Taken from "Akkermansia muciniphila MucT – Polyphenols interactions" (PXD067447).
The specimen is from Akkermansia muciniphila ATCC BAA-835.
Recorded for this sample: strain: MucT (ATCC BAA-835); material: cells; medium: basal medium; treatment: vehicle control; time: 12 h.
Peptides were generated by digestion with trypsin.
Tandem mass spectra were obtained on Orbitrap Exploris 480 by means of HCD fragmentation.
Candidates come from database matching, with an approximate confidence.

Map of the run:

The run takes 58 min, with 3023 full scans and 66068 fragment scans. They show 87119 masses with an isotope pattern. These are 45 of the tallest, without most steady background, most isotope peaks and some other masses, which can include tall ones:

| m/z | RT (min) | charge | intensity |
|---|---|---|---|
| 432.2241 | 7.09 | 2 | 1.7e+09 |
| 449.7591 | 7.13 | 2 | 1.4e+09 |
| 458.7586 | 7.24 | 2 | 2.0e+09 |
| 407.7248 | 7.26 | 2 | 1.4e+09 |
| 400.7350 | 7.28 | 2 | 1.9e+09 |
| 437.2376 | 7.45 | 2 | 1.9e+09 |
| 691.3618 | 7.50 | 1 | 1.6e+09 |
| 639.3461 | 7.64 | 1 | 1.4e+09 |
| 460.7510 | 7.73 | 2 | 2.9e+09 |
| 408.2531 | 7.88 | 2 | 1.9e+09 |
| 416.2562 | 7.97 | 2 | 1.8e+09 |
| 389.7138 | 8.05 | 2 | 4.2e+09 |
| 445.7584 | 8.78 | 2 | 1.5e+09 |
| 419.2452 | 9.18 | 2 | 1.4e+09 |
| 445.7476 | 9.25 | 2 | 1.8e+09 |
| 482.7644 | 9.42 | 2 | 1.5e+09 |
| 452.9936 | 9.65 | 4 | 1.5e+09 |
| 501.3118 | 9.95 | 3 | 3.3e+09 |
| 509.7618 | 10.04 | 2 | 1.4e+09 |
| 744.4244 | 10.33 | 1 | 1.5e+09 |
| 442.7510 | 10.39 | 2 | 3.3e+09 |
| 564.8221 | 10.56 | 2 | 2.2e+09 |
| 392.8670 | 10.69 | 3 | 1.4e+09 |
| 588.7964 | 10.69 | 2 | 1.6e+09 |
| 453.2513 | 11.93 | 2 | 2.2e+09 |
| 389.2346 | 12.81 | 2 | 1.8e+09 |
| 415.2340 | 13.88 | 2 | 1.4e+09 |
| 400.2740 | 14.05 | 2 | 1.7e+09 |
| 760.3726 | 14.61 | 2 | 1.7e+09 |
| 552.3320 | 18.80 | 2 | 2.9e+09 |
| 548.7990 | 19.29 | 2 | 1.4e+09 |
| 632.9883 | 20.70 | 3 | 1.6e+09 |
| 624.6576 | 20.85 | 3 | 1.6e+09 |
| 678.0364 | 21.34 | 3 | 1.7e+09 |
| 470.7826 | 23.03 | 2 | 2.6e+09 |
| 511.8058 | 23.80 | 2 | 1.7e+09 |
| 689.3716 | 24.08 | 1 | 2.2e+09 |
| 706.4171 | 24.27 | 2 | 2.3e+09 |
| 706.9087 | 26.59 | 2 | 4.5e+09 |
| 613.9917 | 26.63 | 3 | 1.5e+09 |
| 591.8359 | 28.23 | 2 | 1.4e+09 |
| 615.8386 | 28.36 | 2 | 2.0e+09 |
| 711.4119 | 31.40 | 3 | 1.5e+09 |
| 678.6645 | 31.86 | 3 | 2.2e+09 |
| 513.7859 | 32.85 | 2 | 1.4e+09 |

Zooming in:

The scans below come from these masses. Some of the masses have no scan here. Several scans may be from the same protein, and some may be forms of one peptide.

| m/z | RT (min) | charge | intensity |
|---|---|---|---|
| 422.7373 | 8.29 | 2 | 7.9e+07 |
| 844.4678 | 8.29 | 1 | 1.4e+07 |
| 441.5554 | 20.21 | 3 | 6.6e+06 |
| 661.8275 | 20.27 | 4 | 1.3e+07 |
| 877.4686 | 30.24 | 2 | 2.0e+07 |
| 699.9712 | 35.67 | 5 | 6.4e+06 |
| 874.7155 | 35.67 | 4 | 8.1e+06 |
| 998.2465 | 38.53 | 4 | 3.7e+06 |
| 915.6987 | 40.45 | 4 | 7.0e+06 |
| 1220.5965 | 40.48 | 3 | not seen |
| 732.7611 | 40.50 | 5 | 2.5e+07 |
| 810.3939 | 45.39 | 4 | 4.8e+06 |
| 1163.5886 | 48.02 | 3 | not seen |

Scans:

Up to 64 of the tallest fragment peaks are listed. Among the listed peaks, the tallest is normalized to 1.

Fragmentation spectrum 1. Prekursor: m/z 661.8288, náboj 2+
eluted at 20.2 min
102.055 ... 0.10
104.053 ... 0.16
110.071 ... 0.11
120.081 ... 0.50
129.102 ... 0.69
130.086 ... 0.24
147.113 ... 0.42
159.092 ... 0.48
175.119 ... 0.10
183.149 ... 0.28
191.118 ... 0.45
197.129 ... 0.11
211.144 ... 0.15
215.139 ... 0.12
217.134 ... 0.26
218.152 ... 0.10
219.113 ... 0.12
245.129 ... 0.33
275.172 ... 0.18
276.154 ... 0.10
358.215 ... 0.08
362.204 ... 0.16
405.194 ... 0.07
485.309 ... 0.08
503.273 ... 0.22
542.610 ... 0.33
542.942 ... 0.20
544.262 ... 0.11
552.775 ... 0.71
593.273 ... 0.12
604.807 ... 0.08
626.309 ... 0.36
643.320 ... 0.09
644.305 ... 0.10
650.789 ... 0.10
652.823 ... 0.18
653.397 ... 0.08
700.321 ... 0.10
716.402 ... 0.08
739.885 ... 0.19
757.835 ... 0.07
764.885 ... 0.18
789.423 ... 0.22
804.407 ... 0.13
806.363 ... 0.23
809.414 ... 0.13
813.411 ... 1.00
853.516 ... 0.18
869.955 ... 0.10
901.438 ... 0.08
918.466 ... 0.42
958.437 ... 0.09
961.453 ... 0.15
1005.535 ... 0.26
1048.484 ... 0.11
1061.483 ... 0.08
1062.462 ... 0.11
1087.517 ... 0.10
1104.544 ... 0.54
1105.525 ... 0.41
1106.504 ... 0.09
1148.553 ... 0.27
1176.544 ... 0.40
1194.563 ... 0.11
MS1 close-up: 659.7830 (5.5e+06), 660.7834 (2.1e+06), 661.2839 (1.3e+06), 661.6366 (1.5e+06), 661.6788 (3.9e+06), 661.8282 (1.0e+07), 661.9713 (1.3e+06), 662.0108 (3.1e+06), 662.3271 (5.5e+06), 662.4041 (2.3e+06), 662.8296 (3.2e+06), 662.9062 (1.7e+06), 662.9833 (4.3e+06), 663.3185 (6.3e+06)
Candidates:
1) AFWEERAASGAK | high
Source protein: assimilatory sulfite reductase (NADPH) (Amuc_0631, B2UPJ1)
Peak annotations: 552.78 = y10++, 129.10 = y1-H2O, 1104.54 = y10, 120.08 = imm. F, 159.09 = imm. W, 191.12 = a2, 918.47 = y9, 147.11 = y1, 1176.54 = b11, 626.31 = y11++, 1148.55 = a11, 130.09 = y1-NH3, 789.42 = y8, 275.17 = y3, 652.82 = prec-H2O++, 362.20 = y4, 961.45 = b8, 219.11 = b2, 1048.48 = b9, 218.15 = y2, 102.06 = imm. E, 901.44 = y9-NH3, 405.19 = b3

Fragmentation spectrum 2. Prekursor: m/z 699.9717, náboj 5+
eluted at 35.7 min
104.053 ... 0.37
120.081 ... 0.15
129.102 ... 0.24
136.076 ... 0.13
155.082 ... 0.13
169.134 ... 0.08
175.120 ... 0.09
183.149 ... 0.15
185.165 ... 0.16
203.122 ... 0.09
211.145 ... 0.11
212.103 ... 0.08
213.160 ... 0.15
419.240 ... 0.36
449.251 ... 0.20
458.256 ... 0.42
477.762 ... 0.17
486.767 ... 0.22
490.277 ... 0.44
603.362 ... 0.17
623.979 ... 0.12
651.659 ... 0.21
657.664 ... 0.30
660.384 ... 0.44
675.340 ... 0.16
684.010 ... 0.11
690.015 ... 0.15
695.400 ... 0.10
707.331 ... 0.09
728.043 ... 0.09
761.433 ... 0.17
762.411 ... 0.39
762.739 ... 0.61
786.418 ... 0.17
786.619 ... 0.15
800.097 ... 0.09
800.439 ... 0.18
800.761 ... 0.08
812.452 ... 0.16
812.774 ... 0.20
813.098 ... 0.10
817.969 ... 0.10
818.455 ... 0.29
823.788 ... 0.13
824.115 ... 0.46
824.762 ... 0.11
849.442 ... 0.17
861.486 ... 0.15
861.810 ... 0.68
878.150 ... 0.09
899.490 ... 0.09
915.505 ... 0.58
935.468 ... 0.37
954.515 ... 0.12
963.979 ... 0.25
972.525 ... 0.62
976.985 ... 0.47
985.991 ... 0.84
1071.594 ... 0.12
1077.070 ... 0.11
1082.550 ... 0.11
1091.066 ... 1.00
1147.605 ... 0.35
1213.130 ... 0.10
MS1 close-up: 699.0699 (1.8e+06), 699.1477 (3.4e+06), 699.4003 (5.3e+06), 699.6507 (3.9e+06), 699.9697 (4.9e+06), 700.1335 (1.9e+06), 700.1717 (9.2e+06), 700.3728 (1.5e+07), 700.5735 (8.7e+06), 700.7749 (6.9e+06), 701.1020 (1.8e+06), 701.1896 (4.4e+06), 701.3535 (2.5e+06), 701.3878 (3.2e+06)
Candidates:
1) VFVHTNKNFRLPEDGDTPIIMVGPGTGIAPFR | high
Source protein: assimilatory sulfite reductase (NADPH) (Amuc_0631, B2UPJ1)
Peak annotations: 1091.07 = b19++, 985.99 = b17++, 972.53 = y10, 915.51 = y9, 976.99 = b17-H2O++, 660.38 = y6, 490.28 = y4, 458.26 = y9++, 935.47 = b16++, 104.05 = imm. M, 419.24 = y3, 1147.61 = b20++, 657.66 = b17+++, 818.46 = y8, 486.77 = y10++, 449.25 = y9-H2O++, 800.44 = y8-H2O, 477.76 = y10-H2O++, 603.36 = y5, 849.44 = b14++, 761.43 = y7, 690.02 = b18+++, 120.08 = imm. F, 183.15 = int LP-CO, 155.08 = int GP, 623.98 = b16+++, 954.52 = y10-H2O, 1071.59 = y11, 211.15 = int LP, 1082.55 = b19-NH3++, 1213.13 = b21++, 175.12 = y1, 212.10 = int GPG

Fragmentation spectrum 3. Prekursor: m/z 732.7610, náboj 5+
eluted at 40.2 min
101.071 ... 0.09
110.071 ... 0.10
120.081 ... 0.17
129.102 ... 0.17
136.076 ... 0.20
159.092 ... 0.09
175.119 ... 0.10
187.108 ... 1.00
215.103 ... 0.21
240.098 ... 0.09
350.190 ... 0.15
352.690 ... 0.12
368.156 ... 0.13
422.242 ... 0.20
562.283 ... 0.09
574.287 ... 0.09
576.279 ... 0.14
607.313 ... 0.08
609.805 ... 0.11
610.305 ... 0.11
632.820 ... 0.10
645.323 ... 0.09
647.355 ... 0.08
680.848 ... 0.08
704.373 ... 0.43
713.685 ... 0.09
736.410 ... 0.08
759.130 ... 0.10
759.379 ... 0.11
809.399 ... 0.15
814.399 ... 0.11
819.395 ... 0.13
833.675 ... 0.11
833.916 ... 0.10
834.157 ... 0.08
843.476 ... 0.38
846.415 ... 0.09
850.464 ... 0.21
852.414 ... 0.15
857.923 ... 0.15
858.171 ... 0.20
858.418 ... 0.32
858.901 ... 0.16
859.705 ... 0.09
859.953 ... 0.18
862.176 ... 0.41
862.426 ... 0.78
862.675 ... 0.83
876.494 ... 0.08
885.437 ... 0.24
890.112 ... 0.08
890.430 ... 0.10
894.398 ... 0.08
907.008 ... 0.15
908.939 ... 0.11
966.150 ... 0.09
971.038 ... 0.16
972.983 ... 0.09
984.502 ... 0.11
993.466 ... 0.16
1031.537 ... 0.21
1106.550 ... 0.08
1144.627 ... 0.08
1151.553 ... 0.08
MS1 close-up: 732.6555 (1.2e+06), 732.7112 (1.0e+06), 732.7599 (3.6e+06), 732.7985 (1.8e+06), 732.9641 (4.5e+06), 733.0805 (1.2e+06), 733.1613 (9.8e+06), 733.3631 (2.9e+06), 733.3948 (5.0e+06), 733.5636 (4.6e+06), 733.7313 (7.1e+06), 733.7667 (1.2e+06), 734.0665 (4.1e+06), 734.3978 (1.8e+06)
Candidates:
1) DVDNALHEVIQTWGHKTPEEAAAYVADMKQHR | high
Source protein: assimilatory sulfite reductase (NADPH) (Amuc_0631, B2UPJ1)
Peak annotations: 187.11 = a2, 858.42 = b15++, 885.44 = y7, 215.10 = b2, 136.08 = imm. Y, 993.47 = b9, 809.40 = y21+++, 350.19 = y5++, 908.94 = y16++, 984.50 = y8, 610.31 = y10++ M+1, 814.40 = y6, 609.81 = y10++, 110.07 = imm. H, 175.12 = y1, 101.07 = imm. Q, 574.29 = y9++, 972.98 = b17++, 645.32 = y11++, 713.69 = y19+++, 159.09 = imm. W, 1106.55 = b10, 680.85 = y12++, 894.40 = b8
Probable co-eluting peptide: EQQLDLAQKIGMPVEVIMR [z=3] - 647.36 = y5, 843.48 = y7, 1031.54 = y9, 1144.63 = y10

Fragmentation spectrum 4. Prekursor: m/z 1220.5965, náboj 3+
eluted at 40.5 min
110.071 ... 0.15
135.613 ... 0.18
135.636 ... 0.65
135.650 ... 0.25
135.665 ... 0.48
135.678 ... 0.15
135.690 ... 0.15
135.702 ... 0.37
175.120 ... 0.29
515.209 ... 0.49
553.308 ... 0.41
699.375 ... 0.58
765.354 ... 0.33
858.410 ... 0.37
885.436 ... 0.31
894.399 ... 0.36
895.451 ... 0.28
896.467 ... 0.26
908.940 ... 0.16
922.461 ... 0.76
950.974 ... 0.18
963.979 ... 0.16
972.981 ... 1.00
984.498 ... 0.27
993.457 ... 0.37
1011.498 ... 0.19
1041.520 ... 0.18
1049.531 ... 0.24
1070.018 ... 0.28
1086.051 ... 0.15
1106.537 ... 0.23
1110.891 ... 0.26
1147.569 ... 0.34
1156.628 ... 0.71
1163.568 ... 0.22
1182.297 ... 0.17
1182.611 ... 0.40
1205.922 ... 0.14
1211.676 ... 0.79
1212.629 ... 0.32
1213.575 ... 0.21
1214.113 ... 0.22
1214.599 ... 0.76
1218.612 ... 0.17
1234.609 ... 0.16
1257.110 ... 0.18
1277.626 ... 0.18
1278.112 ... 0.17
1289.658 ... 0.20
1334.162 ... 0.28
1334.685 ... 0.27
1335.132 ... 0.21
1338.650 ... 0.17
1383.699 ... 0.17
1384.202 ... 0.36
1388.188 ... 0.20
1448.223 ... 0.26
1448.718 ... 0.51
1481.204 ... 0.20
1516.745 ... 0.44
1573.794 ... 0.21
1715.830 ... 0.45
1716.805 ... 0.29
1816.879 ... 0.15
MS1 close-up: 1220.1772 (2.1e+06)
The same neutral mass as scan 3, at another charge and at about the same time. Recurring here: scan 3's b9, b10, b15++, b17++, y1, y7, y8 and y16++.
Candidates:
1) DVDNALHEVIQTWGHKTPEEAAAYVADMKQHR | high
Source protein: assimilatory sulfite reductase (NADPH) (Amuc_0631, B2UPJ1)
Peak annotations: 972.98 = b17++, 922.46 = b16++, 1214.60 = prec-H2O+++, 699.38 = y5, 1448.72 = y25++ M+1, 515.21 = b5, 1715.83 = b15, 1516.75 = y26++, 858.41 = b15++, 993.46 = b9, 894.40 = b8, 1384.20 = y24++ M+1, 1147.57 = y9, 765.35 = b7, 885.44 = y7, 175.12 = y1, 1334.16 = y23++, 1070.02 = y19++, 984.50 = y8, 1448.22 = y25++, 1110.89 = y29+++, 1106.54 = b10, 1213.58 = y21++, 1289.66 = y11, 1388.19 = b25++, 1481.20 = b27++, 1257.11 = b23++, 1277.63 = y22++, 1041.52 = y18++, 1383.70 = y24++, 1338.65 = b24++, 1218.61 = y10, 1234.61 = b11, 963.98 = b17-H2O++, 908.94 = y16++, 1816.88 = y16, 110.07 = imm. H

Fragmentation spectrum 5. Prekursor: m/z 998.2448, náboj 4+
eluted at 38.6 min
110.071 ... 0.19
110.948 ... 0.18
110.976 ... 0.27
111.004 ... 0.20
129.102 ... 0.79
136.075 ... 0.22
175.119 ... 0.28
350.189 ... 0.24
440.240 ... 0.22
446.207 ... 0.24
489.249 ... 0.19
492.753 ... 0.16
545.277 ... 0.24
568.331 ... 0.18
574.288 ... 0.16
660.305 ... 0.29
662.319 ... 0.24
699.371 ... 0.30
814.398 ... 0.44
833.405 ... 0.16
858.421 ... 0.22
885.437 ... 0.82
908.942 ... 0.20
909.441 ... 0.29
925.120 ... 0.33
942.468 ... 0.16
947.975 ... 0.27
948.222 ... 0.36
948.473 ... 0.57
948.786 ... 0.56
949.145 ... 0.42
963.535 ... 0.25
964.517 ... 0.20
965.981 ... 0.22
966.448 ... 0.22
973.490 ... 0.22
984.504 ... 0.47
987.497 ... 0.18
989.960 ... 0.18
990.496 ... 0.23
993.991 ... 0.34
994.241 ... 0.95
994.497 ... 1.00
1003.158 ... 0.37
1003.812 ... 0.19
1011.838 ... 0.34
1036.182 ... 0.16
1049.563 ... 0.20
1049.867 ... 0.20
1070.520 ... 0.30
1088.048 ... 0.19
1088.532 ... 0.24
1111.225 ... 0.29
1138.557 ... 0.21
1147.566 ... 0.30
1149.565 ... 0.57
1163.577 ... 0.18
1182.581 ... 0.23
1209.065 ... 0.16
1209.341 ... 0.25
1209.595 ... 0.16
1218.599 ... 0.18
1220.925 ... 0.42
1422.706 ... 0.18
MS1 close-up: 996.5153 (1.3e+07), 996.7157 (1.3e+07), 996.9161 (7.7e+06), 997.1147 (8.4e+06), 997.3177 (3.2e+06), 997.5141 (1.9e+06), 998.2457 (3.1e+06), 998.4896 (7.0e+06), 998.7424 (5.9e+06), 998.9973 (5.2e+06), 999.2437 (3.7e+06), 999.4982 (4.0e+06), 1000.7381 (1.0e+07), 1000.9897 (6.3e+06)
Against scan 3, the neutral mass is about 330.18 Da heavier. Recurring here: that scan's y1, y5++, y6, y7, y8, y9++ and y16++. Moved by the same mass: scan 3's b2 to 545.28 (b5 here).
Candidates:
1) MAKDVDNALHEVIQTWGHKTPEEAAAYVADMKQHR | fairly high
Source protein: assimilatory sulfite reductase (NADPH) (Amuc_0631, B2UPJ1)
Peak annotations: 994.50 = prec-NH3++++ M+2, 994.24 = prec-NH3++++ M+1, 885.44 = y7, 948.47 = b26+++, 984.50 = y8, 814.40 = y6, 993.99 = prec-NH3++++, 699.37 = y5, 1147.57 = y9, 660.31 = b6, 909.44 = y16++ M+1, 175.12 = y1, 545.28 = b5, 662.32 = b12++, 446.21 = b4, 350.19 = y5++, 440.24 = y3, 858.42 = y15++, 136.08 = imm. Y, 908.94 = y16++, 110.07 = imm. H, 1218.60 = y10, 568.33 = y4, 833.41 = b15++, 492.75 = y8++, 574.29 = y9++

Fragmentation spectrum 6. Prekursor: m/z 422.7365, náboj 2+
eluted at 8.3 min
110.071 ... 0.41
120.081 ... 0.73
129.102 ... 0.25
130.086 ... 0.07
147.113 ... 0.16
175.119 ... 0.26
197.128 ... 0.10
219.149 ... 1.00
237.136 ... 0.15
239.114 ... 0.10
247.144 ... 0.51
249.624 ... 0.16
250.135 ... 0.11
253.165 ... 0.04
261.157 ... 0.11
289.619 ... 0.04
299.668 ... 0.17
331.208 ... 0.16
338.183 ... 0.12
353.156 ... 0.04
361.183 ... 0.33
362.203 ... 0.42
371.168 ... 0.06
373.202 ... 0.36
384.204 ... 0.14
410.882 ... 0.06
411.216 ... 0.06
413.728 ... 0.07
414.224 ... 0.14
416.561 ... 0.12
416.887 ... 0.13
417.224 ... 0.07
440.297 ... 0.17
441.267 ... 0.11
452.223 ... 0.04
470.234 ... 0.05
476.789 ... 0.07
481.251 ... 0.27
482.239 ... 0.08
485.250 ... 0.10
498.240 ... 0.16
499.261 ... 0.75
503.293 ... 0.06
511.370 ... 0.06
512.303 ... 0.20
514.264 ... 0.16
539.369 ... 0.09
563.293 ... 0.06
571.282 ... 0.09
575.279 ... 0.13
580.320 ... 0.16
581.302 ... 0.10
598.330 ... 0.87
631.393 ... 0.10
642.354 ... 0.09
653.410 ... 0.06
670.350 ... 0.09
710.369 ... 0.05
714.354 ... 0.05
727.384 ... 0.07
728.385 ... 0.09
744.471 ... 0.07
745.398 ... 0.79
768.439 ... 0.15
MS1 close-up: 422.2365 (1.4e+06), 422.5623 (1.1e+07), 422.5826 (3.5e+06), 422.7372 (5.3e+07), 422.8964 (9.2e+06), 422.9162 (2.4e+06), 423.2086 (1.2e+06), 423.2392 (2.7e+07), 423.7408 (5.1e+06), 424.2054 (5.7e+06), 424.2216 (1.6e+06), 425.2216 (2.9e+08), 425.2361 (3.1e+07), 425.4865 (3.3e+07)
Candidates:
1) VFVHTNK | high
Source protein: assimilatory sulfite reductase (NADPH) (Amuc_0631, B2UPJ1)
Peak annotations: 219.15 = a2, 598.33 = y5, 745.40 = y6, 499.26 = y4, 120.08 = imm. F, 247.14 = b2, 362.20 = y3, 110.07 = imm. H, 373.20 = y6++, 481.25 = y4-H2O, 129.10 = y1-H2O, 299.67 = y5++, 147.11 = y1, 580.32 = y5-H2O, 237.14 = int VH, 384.20 = int FVH, 414.22 = prec-NH3++, 338.18 = int VHT, 250.14 = y4++, 261.16 = y2, 581.30 = y5-NH3, 485.25 = int FVHT, 239.11 = int HT, 482.24 = y4-NH3, 727.38 = y6-H2O, 413.73 = prec-H2O++, 130.09 = y1-NH3, 353.16 = int HTN, 452.22 = int VHTN
Probable co-eluting peptide: VRALVNDHGER [z=3] - 175.12 = y1, 361.18 = y3, 440.30 = b4, 498.24 = y4, 539.37 = b5, 653.41 = b6, 768.44 = b7

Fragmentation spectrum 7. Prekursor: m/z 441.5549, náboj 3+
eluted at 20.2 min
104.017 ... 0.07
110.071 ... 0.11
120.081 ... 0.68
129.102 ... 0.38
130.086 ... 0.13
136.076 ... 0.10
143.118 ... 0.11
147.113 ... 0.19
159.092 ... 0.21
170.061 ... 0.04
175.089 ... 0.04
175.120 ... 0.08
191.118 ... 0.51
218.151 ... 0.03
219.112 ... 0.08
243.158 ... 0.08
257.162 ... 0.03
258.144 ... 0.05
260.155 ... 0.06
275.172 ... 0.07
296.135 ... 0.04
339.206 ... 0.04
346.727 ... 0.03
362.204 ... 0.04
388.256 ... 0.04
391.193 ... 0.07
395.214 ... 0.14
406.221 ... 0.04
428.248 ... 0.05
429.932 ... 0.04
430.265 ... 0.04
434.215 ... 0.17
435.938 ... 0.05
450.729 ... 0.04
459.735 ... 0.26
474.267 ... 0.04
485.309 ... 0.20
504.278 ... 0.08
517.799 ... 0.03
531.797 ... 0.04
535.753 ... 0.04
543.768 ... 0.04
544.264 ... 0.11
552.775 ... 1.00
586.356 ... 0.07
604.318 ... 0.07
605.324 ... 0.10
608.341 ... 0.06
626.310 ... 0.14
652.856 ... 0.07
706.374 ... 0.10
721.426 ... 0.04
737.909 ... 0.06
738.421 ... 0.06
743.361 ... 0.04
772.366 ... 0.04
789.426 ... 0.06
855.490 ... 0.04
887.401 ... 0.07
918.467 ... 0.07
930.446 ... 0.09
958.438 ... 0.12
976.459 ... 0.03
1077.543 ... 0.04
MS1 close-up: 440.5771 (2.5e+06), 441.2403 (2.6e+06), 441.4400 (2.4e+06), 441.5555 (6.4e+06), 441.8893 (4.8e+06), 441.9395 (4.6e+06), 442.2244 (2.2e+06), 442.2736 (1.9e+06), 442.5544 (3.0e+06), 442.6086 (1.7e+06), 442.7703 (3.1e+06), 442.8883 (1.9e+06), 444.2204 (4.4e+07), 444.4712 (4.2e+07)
Same neutral mass as scan 1, at another charge and at about the same time. Shared peaks include scan 1's y1, y2, y3, y4, y8, y9, y10++ and y11++.
Candidates:
1) AFWEERAASGAK | high
Source protein: assimilatory sulfite reductase (NADPH) (Amuc_0631, B2UPJ1)
Peak annotations: 552.78 = y10++, 120.08 = imm. F, 191.12 = a2, 129.10 = y1-H2O, 459.74 = y9++, 159.09 = imm. W, 147.11 = y1, 395.21 = y8++, 626.31 = y11++, 130.09 = y1-NH3, 544.26 = y10-NH3++, 504.28 = y6, 219.11 = b2, 918.47 = y9, 275.17 = y3, 789.43 = y8, 258.14 = y3-NH3, 543.77 = y10-H2O++, 362.20 = y4, 450.73 = y9-H2O++, 218.15 = y2, 257.16 = y3-H2O

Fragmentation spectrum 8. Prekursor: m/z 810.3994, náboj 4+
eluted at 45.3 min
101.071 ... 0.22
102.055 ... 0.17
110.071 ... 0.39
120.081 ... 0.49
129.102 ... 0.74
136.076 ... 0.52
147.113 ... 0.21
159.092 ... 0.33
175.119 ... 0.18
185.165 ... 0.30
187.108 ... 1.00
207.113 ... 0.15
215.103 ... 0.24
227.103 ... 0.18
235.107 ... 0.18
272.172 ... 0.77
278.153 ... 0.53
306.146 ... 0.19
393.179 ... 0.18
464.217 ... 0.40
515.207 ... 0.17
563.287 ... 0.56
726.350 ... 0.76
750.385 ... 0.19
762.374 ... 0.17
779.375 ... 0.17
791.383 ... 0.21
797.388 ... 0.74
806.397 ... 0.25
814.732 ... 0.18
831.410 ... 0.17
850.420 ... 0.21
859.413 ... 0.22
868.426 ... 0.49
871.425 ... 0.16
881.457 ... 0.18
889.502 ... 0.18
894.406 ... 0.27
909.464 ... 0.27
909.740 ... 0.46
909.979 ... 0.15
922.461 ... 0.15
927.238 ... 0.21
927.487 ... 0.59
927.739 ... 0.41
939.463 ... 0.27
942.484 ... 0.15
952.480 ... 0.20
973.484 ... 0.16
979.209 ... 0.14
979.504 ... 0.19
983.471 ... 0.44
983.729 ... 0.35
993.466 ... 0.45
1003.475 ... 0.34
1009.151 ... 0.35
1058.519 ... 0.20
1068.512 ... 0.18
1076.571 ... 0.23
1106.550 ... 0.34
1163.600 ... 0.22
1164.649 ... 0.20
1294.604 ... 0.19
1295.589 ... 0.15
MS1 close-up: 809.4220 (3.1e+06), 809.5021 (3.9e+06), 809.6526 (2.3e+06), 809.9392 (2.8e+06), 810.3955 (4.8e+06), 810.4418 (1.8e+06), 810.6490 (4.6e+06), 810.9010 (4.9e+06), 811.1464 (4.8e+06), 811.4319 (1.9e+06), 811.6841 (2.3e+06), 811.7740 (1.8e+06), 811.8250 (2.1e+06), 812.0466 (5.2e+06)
Relative to scan 4, the neutral mass is about 421.20 Da lighter. Shared peaks include that scan's b5, b8, b9, b10 and b16++. Moved by the same mass, divided by the ion's charge: that scan's y8 to 563.29 (y5 here), y19++ to 859.41 (y16++ here).
Candidates:
1) DVDNALHEVIQTWGHKTPEEAAAYVADMK | fairly high
Source protein: assimilatory sulfite reductase (NADPH) (Amuc_0631, B2UPJ1)
Peak annotations: 187.11 = a2, 726.35 = y6, 797.39 = y7, 129.10 = y1-H2O, 563.29 = y5, 278.15 = y2, 136.08 = imm. Y, 868.43 = y8, 993.47 = b9, 464.22 = y4, 110.07 = imm. H, 1106.55 = b10, 159.09 = imm. W, 894.41 = b8, 939.46 = y9, 215.10 = b2, 101.07 = imm. Q, 859.41 = y16++, 850.42 = y8-H2O, 147.11 = y1, 1294.60 = y12, 306.15 = int AAY, 235.11 = int AY, 393.18 = y3, 814.73 = b22+++, 1068.51 = y10, 227.10 = int PE, 779.38 = y7-H2O, 515.21 = b5, 102.06 = imm. E, 762.37 = y14++, 922.46 = b16++, 207.11 = int AY-CO

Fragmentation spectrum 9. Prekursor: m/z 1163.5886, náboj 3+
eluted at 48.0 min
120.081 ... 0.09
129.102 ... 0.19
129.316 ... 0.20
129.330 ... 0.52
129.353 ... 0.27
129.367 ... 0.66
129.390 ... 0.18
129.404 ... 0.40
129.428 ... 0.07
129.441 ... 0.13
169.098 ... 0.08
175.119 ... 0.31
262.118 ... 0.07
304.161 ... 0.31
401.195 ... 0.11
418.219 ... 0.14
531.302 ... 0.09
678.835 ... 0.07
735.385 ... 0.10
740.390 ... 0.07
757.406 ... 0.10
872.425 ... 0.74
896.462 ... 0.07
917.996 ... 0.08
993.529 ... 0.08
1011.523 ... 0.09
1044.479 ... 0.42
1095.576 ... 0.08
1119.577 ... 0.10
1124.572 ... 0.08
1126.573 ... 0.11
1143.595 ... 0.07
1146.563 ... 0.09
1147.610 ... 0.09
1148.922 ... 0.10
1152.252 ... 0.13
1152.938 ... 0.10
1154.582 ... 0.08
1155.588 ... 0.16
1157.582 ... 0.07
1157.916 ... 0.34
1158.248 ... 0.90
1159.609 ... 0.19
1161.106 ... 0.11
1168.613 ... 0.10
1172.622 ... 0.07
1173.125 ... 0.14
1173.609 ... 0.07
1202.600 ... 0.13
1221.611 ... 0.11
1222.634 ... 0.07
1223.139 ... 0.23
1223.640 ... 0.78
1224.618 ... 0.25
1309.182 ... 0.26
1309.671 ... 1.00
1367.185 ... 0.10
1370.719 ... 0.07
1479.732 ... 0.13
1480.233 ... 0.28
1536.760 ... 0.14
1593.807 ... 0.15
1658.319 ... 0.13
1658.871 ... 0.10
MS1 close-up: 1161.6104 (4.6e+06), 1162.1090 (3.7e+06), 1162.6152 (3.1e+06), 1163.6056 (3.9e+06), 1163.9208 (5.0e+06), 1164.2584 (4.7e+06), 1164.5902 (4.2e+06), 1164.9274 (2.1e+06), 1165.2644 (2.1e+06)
Candidates:
1) NFRLPEDGDTPIIMVGPGTGIAPFRAFWEER | fairly high
Source protein: assimilatory sulfite reductase (NADPH) (Amuc_0631, B2UPJ1)
Peak annotations: 1158.25 = prec-NH3+++ M+1, 872.43 = b7, 1044.48 = b9, 1157.92 = prec-NH3+++, 175.12 = y1, 304.16 = y2, 1480.23 = y27++ M+1, 1309.18 = y24++, 1223.14 = y22++, 418.22 = b3, 1173.13 = y21++ M+1, 1479.73 = y27++, 401.20 = b3-NH3, 1126.57 = b22++, 757.41 = b6, 120.08 = imm. F, 531.30 = b4, 262.12 = b2, 1157.58 = prec-H2O+++, 1172.62 = y21++

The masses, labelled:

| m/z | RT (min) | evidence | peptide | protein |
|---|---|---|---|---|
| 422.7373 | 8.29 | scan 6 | VFVHTNK | assimilatory sulfite reductase (NADPH) (B2UPJ1) |
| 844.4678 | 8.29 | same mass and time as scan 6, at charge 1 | VFVHTNK | assimilatory sulfite reductase (NADPH) (B2UPJ1) |
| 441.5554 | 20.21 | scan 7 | AFWEERAASGAK | assimilatory sulfite reductase (NADPH) (B2UPJ1) |
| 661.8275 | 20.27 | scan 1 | AFWEERAASGAK | assimilatory sulfite reductase (NADPH) (B2UPJ1) |
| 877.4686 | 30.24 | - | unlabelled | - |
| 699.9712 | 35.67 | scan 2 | VFVHTNKNFRLPEDGDTPIIMVGPGTGIAPFR | assimilatory sulfite reductase (NADPH) (B2UPJ1) |
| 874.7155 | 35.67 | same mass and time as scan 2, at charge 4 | VFVHTNKNFRLPEDGDTPIIMVGPGTGIAPFR | assimilatory sulfite reductase (NADPH) (B2UPJ1) |
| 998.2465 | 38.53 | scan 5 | MAKDVDNALHEVIQTWGHKTPEEAAAYVADMKQHR | assimilatory sulfite reductase (NADPH) (B2UPJ1) |
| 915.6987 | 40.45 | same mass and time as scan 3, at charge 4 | DVDNALHEVIQTWGHKTPEEAAAYVADMKQHR | assimilatory sulfite reductase (NADPH) (B2UPJ1) |
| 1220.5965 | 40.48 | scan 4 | DVDNALHEVIQTWGHKTPEEAAAYVADMKQHR | assimilatory sulfite reductase (NADPH) (B2UPJ1) |
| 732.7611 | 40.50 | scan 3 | DVDNALHEVIQTWGHKTPEEAAAYVADMKQHR | assimilatory sulfite reductase (NADPH) (B2UPJ1) |
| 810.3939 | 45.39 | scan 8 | DVDNALHEVIQTWGHKTPEEAAAYVADMK | assimilatory sulfite reductase (NADPH) (B2UPJ1) |
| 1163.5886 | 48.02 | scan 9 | NFRLPEDGDTPIIMVGPGTGIAPFRAFWEER | assimilatory sulfite reductase (NADPH) (B2UPJ1) |

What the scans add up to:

- Scans 1, 2, 3, 4, 5, 6, 7, 8 and 9: 7 peptides of assimilatory sulfite reductase (NADPH) (Amuc_0631, B2UPJ1). These scans cover residues 215-258 and 335-369 of its 376 residues.